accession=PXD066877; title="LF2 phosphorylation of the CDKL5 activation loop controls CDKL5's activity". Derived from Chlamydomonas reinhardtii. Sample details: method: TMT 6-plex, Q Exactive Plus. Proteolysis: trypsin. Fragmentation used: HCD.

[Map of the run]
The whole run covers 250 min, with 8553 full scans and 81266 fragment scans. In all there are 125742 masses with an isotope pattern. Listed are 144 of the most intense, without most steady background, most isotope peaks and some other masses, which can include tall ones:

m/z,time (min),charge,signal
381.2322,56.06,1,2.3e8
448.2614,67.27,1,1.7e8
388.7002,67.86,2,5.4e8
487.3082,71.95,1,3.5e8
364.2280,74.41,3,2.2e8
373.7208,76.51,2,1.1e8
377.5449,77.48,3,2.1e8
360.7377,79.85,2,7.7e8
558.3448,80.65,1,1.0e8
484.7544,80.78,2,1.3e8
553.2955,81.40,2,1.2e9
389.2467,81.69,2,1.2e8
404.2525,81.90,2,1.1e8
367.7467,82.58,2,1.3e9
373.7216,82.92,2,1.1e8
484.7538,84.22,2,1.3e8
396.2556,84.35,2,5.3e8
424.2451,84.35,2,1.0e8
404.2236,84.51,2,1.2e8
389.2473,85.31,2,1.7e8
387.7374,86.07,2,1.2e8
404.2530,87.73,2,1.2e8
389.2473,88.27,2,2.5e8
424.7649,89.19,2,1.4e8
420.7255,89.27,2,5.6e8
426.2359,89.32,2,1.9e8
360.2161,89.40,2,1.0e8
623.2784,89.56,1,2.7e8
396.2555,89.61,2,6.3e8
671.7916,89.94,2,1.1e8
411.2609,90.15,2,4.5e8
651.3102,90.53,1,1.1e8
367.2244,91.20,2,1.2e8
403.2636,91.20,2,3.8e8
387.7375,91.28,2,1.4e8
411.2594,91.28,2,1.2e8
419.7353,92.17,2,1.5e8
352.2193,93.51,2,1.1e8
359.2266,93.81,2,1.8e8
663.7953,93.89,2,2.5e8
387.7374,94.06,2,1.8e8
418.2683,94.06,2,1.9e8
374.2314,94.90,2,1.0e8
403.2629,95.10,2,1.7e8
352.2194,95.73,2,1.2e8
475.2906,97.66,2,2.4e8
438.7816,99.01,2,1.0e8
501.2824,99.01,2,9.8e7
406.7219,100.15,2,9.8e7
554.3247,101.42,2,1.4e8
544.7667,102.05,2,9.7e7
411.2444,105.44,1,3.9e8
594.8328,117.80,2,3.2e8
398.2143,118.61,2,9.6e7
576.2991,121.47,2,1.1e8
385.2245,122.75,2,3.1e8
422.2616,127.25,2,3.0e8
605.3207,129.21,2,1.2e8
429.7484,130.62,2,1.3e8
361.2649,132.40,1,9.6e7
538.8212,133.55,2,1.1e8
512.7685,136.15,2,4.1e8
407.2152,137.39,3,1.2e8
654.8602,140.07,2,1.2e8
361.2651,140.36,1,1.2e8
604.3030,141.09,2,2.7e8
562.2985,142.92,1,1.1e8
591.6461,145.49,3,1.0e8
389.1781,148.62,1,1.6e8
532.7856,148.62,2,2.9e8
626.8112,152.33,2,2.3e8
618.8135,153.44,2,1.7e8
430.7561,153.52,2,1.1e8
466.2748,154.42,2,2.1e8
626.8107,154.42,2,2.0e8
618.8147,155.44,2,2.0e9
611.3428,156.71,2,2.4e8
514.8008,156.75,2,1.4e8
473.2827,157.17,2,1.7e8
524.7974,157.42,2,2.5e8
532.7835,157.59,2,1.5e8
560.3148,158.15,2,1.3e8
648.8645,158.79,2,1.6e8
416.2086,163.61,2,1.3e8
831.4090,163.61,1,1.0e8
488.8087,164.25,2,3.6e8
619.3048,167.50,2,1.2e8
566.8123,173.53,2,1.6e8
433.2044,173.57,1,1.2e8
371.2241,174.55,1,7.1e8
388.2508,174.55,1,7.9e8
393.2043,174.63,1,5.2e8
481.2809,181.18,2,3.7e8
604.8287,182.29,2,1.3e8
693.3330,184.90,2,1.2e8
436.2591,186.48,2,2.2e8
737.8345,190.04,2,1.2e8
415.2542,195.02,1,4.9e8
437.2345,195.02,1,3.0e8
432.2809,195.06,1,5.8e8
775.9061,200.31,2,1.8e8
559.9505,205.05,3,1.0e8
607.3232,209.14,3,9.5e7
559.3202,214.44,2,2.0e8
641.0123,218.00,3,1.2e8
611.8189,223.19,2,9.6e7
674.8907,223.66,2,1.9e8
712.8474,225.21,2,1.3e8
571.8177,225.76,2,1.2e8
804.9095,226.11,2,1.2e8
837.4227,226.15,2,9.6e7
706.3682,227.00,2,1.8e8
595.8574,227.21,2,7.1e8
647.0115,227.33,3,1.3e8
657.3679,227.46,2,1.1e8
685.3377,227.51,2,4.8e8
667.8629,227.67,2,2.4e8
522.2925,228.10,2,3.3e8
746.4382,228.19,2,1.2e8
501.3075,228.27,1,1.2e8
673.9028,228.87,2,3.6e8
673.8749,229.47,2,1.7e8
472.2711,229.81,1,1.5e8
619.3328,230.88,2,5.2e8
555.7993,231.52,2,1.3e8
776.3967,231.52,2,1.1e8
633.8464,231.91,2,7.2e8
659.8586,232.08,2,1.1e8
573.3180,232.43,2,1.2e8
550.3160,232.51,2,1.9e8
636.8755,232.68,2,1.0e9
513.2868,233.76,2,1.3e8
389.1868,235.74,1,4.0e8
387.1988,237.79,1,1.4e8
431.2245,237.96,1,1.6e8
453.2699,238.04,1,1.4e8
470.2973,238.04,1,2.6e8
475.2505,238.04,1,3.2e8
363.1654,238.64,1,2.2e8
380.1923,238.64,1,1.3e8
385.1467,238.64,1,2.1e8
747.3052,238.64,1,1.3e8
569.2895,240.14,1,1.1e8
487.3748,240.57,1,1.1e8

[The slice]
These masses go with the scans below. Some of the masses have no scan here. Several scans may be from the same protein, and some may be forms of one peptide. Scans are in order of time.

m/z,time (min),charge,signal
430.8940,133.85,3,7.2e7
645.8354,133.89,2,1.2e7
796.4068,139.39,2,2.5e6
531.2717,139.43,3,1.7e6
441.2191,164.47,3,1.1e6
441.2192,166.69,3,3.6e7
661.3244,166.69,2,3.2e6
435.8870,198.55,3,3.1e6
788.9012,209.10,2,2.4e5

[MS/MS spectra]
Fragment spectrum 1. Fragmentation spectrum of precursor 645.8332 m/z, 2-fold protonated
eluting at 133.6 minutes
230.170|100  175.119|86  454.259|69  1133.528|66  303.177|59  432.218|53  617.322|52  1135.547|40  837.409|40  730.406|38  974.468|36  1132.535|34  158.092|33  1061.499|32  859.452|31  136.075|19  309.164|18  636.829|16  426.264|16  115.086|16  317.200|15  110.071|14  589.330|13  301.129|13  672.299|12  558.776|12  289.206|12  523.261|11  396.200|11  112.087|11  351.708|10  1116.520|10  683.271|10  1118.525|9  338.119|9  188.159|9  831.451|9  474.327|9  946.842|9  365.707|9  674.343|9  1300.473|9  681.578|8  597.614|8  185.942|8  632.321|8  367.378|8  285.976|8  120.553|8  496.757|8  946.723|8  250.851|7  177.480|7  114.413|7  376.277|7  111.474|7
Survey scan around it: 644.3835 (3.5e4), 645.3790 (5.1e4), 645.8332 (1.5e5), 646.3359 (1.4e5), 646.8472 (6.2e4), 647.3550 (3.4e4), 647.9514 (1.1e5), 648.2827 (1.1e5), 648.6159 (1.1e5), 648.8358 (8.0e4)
Candidate: [TMT6plex]-SHYLEEGAR
Posterior probability: 0.99
Source protein: Cilia- and flagella-associated protein 45 (CFAP45, A8I9E8)
Annotated peaks: y(1) 175.119, y(3) 303.177, y(4) 432.218, y(6) 674.343, y(7) 837.409, y(8) 974.468, b(1) 317.200, b(2) 454.259, b(3) 617.322, b(4) 730.406, b(4)^2 365.707, b(5) 859.452, b(7)^2 523.261, b(8)^2 558.776, y(1)-NH3 158.092, a(1) 289.206, a(2) 426.264, a(3) 589.330, a(5) 831.451, precursor-H2O^2 636.829, int. HY 301.129, H immonium 110.071, R-NH3 immonium 112.087, Y immonium 136.075, tag ion 230.170

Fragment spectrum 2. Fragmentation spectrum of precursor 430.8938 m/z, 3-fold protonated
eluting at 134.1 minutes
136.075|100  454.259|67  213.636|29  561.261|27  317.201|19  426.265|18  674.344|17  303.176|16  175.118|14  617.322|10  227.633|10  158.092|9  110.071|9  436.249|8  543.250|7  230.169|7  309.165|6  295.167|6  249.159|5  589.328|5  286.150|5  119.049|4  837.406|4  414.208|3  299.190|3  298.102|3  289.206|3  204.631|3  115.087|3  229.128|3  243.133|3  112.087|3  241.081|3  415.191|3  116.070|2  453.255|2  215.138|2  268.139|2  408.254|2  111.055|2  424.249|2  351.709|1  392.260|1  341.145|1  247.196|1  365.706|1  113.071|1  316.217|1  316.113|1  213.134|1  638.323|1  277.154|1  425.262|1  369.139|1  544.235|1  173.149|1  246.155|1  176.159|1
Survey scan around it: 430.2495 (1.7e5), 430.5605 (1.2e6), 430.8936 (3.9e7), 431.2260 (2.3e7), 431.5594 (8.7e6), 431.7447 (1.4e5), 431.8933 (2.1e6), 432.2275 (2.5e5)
The same neutral mass as scan 1, at another charge and at about the same time. Shared peaks include scan 1's b(1), b(2), b(3), b(4)^2, y(1), y(3), y(6) and y(7).
Candidate: [TMT6plex]-SHYLEEGAR
Posterior probability: 0.99
Source protein: Cilia- and flagella-associated protein 45 (CFAP45, A8I9E8)
Annotated peaks: y(1) 175.118, y(2) 246.155, y(3) 303.176, y(5) 561.261, y(6) 674.344, y(7) 837.406, b(1) 317.201, b(2) 454.259, b(2)^2 227.633, b(3) 617.322, b(3)^2 309.165, b(4)^2 365.706, y(1)-NH3 158.092, y(2)-NH3 229.128, y(3)-NH3 286.150, y(4)-H2O 414.208, y(4)-NH3 415.191, y(5)-H2O 543.250, y(5)-NH3 544.235, b(2)-H2O 436.249, a(1) 289.206, a(2) 426.265, a(3) 589.328, int. LE-CO 215.138, int. LE 243.133, int. YL-CO 249.159, int. YL 277.154, int. EEG-H2O 298.102, int. EEG 316.113, H immonium 110.071, R-NH3 immonium 112.087, Y immonium 136.075, tag ion 230.169

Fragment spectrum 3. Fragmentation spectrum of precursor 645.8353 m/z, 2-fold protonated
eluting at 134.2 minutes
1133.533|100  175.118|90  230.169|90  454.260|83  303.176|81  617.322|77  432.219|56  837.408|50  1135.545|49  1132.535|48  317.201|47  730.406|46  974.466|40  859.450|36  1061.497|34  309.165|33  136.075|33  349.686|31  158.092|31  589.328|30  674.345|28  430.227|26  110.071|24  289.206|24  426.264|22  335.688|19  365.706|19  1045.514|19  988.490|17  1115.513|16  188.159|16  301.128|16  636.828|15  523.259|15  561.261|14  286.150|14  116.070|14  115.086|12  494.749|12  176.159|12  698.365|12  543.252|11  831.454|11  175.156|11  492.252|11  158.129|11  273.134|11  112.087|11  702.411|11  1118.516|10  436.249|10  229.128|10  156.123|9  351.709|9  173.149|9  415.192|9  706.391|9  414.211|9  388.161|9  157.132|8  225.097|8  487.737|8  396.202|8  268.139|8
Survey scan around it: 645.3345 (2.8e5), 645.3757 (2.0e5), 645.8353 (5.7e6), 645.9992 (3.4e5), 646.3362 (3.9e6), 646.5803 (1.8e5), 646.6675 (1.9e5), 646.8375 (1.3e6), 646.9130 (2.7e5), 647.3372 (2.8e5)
Same neutral mass as scan 2, at another charge and at about the same time. Shared peaks include that scan's b(2), b(3), b(4)^2, y(1), y(3), y(5), y(6) and y(7).
Candidate: [TMT6plex]-SHYLEEGAR
Posterior probability: 0.99
Source protein: Cilia- and flagella-associated protein 45 (CFAP45, A8I9E8)
Annotated peaks: y(1) 175.118, y(3) 303.176, y(4) 432.219, y(5) 561.261, y(6) 674.345, y(7) 837.408, y(8) 974.466, y(8)^2 487.737, b(1) 317.201, b(2) 454.260, b(3) 617.322, b(4) 730.406, b(4)^2 365.706, b(5) 859.450, b(5)^2 430.227, b(6) 988.490, b(6)^2 494.749, b(7) 1045.514, b(7)^2 523.259, y(1)-NH3 158.092, y(2)-NH3 229.128, y(3)-NH3 286.150, y(4)-H2O 414.211, y(4)-NH3 415.192, y(5)-H2O 543.252, b(2)-H2O 436.249, a(1) 289.206, a(2) 426.264, a(3) 589.328, a(4) 702.411, a(5) 831.454, precursor-H2O^2 636.828, int. HY-CO 273.134, int. HY 301.128, H immonium 110.071, R-NH3 immonium 112.087, Y immonium 136.075, tag ion 230.169

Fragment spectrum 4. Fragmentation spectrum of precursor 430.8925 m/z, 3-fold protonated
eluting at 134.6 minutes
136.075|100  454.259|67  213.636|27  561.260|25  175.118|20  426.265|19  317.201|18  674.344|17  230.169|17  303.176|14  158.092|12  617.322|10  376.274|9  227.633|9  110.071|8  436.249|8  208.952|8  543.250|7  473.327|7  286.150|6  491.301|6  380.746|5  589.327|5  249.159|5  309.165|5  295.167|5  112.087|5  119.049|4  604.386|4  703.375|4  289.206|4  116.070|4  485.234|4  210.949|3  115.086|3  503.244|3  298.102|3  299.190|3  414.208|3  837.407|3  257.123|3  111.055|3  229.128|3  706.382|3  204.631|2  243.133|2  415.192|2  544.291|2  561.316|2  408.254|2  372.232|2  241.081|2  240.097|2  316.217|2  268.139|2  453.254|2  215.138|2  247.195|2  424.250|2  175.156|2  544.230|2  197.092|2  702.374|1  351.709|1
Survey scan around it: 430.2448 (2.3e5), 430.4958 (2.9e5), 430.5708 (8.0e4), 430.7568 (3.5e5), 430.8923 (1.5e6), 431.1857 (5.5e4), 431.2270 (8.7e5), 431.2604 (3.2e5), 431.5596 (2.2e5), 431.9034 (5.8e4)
Same neutral mass as scan 3, at another charge and at about the same time. Shared peaks include scan 3's b(1), b(2), b(3), y(1), y(3), y(5), y(6) and y(7).
Candidate: [TMT6plex]-SHYLEEGAR
Posterior probability: 0.99
Source protein: Cilia- and flagella-associated protein 45 (CFAP45, A8I9E8)
Annotated peaks: y(1) 175.118, y(3) 303.176, y(5) 561.260, y(6) 674.344, y(7) 837.407, b(1) 317.201, b(2) 454.259, b(2)^2 227.633, b(3) 617.322, b(3)^2 309.165, y(1)-NH3 158.092, y(2)-NH3 229.128, y(3)-NH3 286.150, y(4)-H2O 414.208, y(4)-NH3 415.192, y(5)-H2O 543.250, y(5)-NH3 544.230, b(2)-H2O 436.249, a(1) 289.206, a(2) 426.265, a(3) 589.327, int. LE-CO 215.138, int. LE 243.133, H immonium 110.071, R-NH3 immonium 112.087, Y immonium 136.075, tag ion 230.169

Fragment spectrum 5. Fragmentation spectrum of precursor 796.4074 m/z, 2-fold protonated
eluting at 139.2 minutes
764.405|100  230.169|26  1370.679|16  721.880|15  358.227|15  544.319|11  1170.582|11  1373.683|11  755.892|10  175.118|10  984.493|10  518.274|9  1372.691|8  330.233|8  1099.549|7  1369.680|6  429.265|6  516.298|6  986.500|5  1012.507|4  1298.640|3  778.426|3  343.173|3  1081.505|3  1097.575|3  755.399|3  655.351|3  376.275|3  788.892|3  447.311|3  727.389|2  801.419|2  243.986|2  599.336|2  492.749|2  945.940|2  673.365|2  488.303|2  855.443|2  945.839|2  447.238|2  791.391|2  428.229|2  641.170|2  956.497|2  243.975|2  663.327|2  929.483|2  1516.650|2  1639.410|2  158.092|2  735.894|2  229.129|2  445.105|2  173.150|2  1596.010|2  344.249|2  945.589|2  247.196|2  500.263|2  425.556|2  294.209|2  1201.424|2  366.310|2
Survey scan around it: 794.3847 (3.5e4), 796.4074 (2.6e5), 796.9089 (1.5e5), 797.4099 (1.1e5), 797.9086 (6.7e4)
Candidate: [TMT6plex]-QASM[Oxidation]QQELANAR
Posterior probability: 0.99
Source protein: Cilia- and flagella-associated protein 45 (CFAP45, A8I9E8)
Annotated peaks: y(1) 175.118, y(5) 544.319, y(6) 673.365, y(7) 801.419, y(8) 929.483, b(1) 358.227, b(2) 429.265, b(3) 516.298, b(4) 663.327, b(5) 791.391, y(1)-NH3 158.092, y(2)-NH3 229.129, y(3)-NH3 343.173, y(6)-H2O 655.351, y(9)-CH4SO 1012.507, y(10)-CH4SO 1099.549, y(11)-CH4SO 1170.582, b(4)-CH4SO 599.336, b(5)-CH4SO 727.389, b(7)-CH4SO 984.493, b(8)-CH4SO 1097.575, a(1) 330.233, a(3) 488.303, precursor-CH4SO^2 764.405, tag ion 230.169

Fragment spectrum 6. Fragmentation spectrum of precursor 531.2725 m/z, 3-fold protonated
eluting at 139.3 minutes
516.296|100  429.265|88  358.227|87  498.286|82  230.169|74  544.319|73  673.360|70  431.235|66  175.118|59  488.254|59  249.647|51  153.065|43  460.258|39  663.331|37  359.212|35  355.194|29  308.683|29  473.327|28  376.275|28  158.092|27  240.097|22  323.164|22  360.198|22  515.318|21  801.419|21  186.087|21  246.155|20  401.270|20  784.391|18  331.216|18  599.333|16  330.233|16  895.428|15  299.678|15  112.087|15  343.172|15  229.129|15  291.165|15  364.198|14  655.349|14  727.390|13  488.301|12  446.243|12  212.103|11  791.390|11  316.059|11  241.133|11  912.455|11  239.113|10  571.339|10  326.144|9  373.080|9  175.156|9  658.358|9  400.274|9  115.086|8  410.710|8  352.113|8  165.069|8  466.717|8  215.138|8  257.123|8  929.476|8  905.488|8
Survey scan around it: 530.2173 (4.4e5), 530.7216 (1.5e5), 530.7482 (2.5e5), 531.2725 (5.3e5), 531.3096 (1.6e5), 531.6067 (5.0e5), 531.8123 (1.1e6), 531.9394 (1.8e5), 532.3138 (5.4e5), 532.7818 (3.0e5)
Same neutral mass as scan 5, at another charge and at about the same time. Recurring here: that scan's b(3), b(4), b(5), y(1), y(5), y(6), y(7) and y(8).
Candidate: [TMT6plex]-QASM[Oxidation]QQELANAR
Posterior probability: 0.99
Source protein: Cilia- and flagella-associated protein 45 (CFAP45, A8I9E8)
Annotated peaks: y(1) 175.118, y(2) 246.155, y(3) 360.198, y(4) 431.235, y(5) 544.319, y(6) 673.360, y(7) 801.419, y(8) 929.476, b(1) 358.227, b(2) 429.265, b(3) 516.296, b(4) 663.331, b(5) 791.390, y(1)-NH3 158.092, y(2)-NH3 229.129, y(3)-NH3 343.172, y(6)-H2O 655.349, y(7)-NH3 784.391, y(8)-NH3 912.455, b(3)-H2O 498.286, b(4)-CH4SO 599.333, b(5)-CH4SO 727.390, a(1) 330.233, a(2) 401.270, a(3) 488.301, int. AN 186.087, int. QQ 257.123, R-NH3 immonium 112.087, tag ion 230.169

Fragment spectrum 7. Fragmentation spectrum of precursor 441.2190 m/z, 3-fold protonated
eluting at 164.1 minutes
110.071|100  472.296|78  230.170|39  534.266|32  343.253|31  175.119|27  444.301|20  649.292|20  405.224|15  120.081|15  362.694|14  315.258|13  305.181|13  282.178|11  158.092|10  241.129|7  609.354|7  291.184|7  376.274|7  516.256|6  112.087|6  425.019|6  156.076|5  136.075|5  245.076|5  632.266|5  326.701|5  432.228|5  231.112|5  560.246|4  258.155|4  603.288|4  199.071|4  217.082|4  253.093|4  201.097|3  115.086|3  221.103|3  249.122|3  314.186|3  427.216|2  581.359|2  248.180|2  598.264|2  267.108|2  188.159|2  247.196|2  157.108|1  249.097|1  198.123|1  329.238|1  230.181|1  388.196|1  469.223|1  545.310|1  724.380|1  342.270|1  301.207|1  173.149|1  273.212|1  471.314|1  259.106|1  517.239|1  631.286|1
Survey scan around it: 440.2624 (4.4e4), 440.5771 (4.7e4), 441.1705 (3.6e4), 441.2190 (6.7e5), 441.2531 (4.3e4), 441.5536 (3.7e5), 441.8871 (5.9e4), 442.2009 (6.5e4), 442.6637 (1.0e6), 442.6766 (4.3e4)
Candidate: [TMT6plex]-LEHDEFM[Oxidation]R
Posterior probability: 0.99
Source protein: Cilia- and flagella-associated protein 45 (CFAP45, A8I9E8)
Annotated peaks: y(1) 175.119, y(3) 469.223, y(4) 598.264, b(1) 343.253, b(2) 472.296, b(3) 609.354, b(3)^2 305.181, b(4) 724.380, b(4)^2 362.694, b(5)^2 427.216, y(1)-H2O 157.108, y(1)-NH3 158.092, y(2)-CH4SO 258.155, y(3)-CH4SO 405.224, y(4)-CH4SO 534.266, y(5)-CH4SO 649.292, a(1) 315.258, a(2) 444.301, a(3) 581.359, int. DE-CO 217.082, int. DE 245.076, int. EH-H2O 249.097, int. HD 253.093, int. EH 267.108, H immonium 110.071, R-NH3 immonium 112.087, F immonium 120.081, tag ion 230.170

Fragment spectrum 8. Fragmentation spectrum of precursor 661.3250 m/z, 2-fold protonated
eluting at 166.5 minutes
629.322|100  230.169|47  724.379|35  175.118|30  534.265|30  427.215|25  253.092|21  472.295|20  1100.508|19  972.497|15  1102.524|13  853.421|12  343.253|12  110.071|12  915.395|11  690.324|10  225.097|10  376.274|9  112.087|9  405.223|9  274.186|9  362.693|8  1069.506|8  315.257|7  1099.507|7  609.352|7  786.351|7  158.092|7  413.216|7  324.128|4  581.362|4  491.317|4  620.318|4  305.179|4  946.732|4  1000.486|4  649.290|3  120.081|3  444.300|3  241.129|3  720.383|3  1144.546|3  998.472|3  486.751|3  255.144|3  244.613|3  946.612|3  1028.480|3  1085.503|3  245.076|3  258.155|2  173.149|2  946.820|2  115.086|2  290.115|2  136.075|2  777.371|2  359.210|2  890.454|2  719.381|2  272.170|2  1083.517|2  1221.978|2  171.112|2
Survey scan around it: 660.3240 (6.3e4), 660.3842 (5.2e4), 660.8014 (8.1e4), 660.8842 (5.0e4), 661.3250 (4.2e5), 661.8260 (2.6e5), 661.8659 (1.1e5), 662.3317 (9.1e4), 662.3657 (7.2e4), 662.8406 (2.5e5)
Same neutral mass as scan 7, in a different charge state, but 2 min later. Shared peaks include scan 7's b(1), b(2), b(3), b(4), b(4)^2, b(5)^2 and y(1).
Candidate: [TMT6plex]-LEHDEFM[Oxidation]R
Posterior probability: 0.99
Source protein: Cilia- and flagella-associated protein 45 (CFAP45, A8I9E8)
Annotated peaks: y(1) 175.118, b(1) 343.253, b(2) 472.295, b(3) 609.352, b(4) 724.379, b(4)^2 362.693, b(5) 853.421, b(5)^2 427.215, b(6) 1000.486, y(1)-NH3 158.092, y(2)-CH4SO 258.155, y(3)-CH4SO 405.223, y(4)-CH4SO 534.265, y(5)-CH4SO 649.290, y(6)-CH4SO 786.351, y(7)-CH4SO 915.395, a(1) 315.257, a(2) 444.300, a(3) 581.362, a(6) 972.497, precursor-CH4SO^2 629.322, H immonium 110.071, R-NH3 immonium 112.087, F immonium 120.081, tag ion 230.169

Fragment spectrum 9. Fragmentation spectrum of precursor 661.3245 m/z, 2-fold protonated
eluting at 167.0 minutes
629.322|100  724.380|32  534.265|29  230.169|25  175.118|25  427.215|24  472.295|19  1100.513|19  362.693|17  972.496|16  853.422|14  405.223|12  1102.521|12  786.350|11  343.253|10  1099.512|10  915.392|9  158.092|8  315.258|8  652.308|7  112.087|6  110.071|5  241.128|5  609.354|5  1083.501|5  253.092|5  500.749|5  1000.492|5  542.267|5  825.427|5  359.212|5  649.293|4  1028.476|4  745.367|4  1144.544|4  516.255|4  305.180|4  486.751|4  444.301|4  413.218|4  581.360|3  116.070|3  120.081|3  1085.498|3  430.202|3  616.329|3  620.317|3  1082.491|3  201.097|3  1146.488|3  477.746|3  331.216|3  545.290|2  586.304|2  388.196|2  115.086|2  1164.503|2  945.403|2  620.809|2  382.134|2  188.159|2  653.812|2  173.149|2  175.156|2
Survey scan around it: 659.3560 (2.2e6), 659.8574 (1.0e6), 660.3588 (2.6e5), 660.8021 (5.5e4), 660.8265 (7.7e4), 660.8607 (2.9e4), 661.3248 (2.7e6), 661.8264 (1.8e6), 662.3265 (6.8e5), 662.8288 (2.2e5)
The same neutral mass as scan 7, in a different charge state, but 3 min later. Shared peaks include that scan's b(1), b(2), b(3), b(4), b(4)^2, b(5)^2 and y(1).
Candidate: [TMT6plex]-LEHDEFM[Oxidation]R
Posterior probability: 0.99
Source protein: Cilia- and flagella-associated protein 45 (CFAP45, A8I9E8)
Annotated peaks: y(1) 175.118, b(1) 343.253, b(2) 472.295, b(3) 609.354, b(4) 724.380, b(4)^2 362.693, b(5) 853.422, b(5)^2 427.215, b(6) 1000.492, b(6)^2 500.749, y(1)-NH3 158.092, y(3)-CH4SO 405.223, y(4)-CH4SO 534.265, y(5)-CH4SO 649.293, y(6)-CH4SO 786.350, y(7)-CH4SO 915.392, a(1) 315.258, a(2) 444.301, a(3) 581.360, a(5) 825.427, a(6) 972.496, precursor-CH4SO^2 629.322, int. EHD 382.134, H immonium 110.071, R-NH3 immonium 112.087, F immonium 120.081, tag ion 230.169

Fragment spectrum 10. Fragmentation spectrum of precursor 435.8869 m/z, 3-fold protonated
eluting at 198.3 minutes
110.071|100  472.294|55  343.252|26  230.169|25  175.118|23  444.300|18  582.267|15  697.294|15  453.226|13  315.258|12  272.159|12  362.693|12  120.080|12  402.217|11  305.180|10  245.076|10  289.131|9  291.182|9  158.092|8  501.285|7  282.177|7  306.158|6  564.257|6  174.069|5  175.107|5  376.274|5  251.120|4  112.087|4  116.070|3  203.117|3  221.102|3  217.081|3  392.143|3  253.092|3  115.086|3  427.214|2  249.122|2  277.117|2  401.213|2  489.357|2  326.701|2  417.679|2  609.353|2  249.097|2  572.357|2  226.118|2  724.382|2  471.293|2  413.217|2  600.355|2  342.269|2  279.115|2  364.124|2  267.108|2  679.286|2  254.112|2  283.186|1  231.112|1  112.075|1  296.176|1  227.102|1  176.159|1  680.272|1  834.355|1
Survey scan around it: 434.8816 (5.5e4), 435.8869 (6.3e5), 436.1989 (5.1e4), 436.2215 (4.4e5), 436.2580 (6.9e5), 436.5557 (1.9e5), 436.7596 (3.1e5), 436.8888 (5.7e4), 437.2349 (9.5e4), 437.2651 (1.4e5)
Against scan 9, the neutral mass is about 16.00 Da lighter. The peaks in common include that scan's b(1), b(2), b(3), b(4), b(4)^2, b(5)^2 and y(1).
Candidate: [TMT6plex]-LEHDEFMR
Posterior probability: 0.99
Source protein: Cilia- and flagella-associated protein 45 (CFAP45, A8I9E8)
Annotated peaks: y(1) 175.118, y(2) 306.158, y(3) 453.226, y(4) 582.267, y(5) 697.294, y(6) 834.355, y(6)^2 417.679, b(1) 343.252, b(2) 472.294, b(3) 609.353, b(3)^2 305.180, b(4) 724.382, b(4)^2 362.693, b(5)^2 427.214, y(1)-NH3 158.092, y(2)-NH3 289.131, y(4)-H2O 564.257, y(5)-H2O 679.286, y(5)-NH3 680.272, b(3)-H2O^2 296.176, a(1) 315.258, a(2) 444.300, int. DE-CO 217.081, int. DE 245.076, int. EH-H2O 249.097, int. EF-CO 249.122, int. FM-CO 251.120, int. HD 253.092, int. EH 267.108, int. EF 277.117, int. FM 279.115, int. DEF 392.143, H immonium 110.071, R-NH3 immonium 112.087, F immonium 120.080, tag ion 230.169

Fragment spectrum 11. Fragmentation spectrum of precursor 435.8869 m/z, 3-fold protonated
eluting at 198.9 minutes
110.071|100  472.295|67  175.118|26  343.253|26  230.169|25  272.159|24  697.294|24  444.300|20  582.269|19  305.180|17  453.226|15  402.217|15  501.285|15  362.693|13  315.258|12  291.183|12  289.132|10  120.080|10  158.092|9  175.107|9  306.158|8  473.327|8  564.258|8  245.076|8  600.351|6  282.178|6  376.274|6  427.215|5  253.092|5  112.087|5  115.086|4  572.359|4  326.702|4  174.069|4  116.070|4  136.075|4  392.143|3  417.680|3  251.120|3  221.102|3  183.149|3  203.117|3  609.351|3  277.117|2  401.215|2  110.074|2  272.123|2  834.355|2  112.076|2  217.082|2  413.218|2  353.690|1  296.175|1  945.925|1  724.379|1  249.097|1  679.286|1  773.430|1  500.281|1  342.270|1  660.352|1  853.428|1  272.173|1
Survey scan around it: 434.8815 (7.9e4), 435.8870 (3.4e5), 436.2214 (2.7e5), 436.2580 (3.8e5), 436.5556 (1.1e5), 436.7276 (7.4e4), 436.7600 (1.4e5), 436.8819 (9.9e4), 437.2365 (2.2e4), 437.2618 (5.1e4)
The same precursor as scan 10. The peaks in common include scan 10's b(5)^2, y(1), y(2), y(3), y(4), y(5), y(6) and y(6)^2.
Candidate: [TMT6plex]-LEHDEFMR
Posterior probability: 0.99
Source protein: Cilia- and flagella-associated protein 45 (CFAP45, A8I9E8)
Annotated peaks: y(1) 175.118, y(2) 306.158, y(3) 453.226, y(4) 582.269, y(5) 697.294, y(6) 834.355, y(6)^2 417.680, b(1) 343.253, b(2) 472.295, b(3) 609.351, b(3)^2 305.180, b(4) 724.379, b(4)^2 362.693, b(5) 853.428, b(5)^2 427.215, y(1)-NH3 158.092, y(2)-NH3 289.132, y(4)-H2O 564.258, y(5)-H2O 679.286, b(3)-H2O^2 296.175, b(4)-H2O^2 353.690, a(1) 315.258, a(2) 444.300, int. DE-CO 217.082, int. DE 245.076, int. HD 253.092, int. EF 277.117, int. DEF 392.143, H immonium 110.071, R-NH3 immonium 112.087, F immonium 120.080, tag ion 230.169

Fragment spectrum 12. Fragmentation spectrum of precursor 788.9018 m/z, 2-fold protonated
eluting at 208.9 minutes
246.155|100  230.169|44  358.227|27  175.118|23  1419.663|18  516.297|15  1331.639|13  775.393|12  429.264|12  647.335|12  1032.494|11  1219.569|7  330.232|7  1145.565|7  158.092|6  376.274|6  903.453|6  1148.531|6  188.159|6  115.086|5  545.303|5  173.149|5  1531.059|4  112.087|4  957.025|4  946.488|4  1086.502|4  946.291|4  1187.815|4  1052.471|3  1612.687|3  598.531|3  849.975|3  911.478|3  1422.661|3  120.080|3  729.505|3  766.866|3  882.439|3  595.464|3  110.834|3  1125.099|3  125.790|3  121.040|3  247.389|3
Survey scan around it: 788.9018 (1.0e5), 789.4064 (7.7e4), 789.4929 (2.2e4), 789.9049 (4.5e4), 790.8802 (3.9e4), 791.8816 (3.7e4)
Compared with scan 6, this peptide measures about 15.01 Da lighter. Recurring here: scan 6's b(1), b(2), b(3), y(1) and y(2).
Candidate: [TMT6plex]-QASMQQELAN[Deamidated]AR
Posterior probability: 0.99
Source protein: Cilia- and flagella-associated protein 45 (CFAP45, A8I9E8)
Annotated peaks: y(1) 175.118, y(2) 246.155, y(5) 545.303, y(10) 1148.531, y(11) 1219.569, b(1) 358.227, b(2) 429.264, b(3) 516.297, b(4) 647.335, b(5) 775.393, b(6) 903.453, b(7) 1032.494, b(10) 1331.639, y(1)-NH3 158.092, a(1) 330.232, R-NH3 immonium 112.087, tag ion 230.169

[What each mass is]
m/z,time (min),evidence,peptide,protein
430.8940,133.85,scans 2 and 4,[TMT6plex]-SHYLEEGAR,CFAP45
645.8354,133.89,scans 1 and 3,[TMT6plex]-SHYLEEGAR,CFAP45
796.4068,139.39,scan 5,[TMT6plex]-QASM[Oxidation]QQELANAR,CFAP45
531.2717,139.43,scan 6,[TMT6plex]-QASM[Oxidation]QQELANAR,CFAP45
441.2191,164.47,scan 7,[TMT6plex]-LEHDEFM[Oxidation]R,CFAP45
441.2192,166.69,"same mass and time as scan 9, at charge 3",[TMT6plex]-LEHDEFM[Oxidation]R,CFAP45
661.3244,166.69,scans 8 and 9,[TMT6plex]-LEHDEFM[Oxidation]R,CFAP45
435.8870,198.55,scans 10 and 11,[TMT6plex]-LEHDEFMR,CFAP45
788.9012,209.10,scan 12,[TMT6plex]-QASMQQELAN[Deamidated]AR,CFAP45

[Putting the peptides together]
- Scans 1, 2, 3, 4, 5, 6, 7, 8, 9, 10, 11 and 12: 3 peptides of Cilia- and flagella-associated protein 45 (CFAP45, A8I9E8). These scans cover residues 369-380, 397-404 and 450-458 of its 501 residues.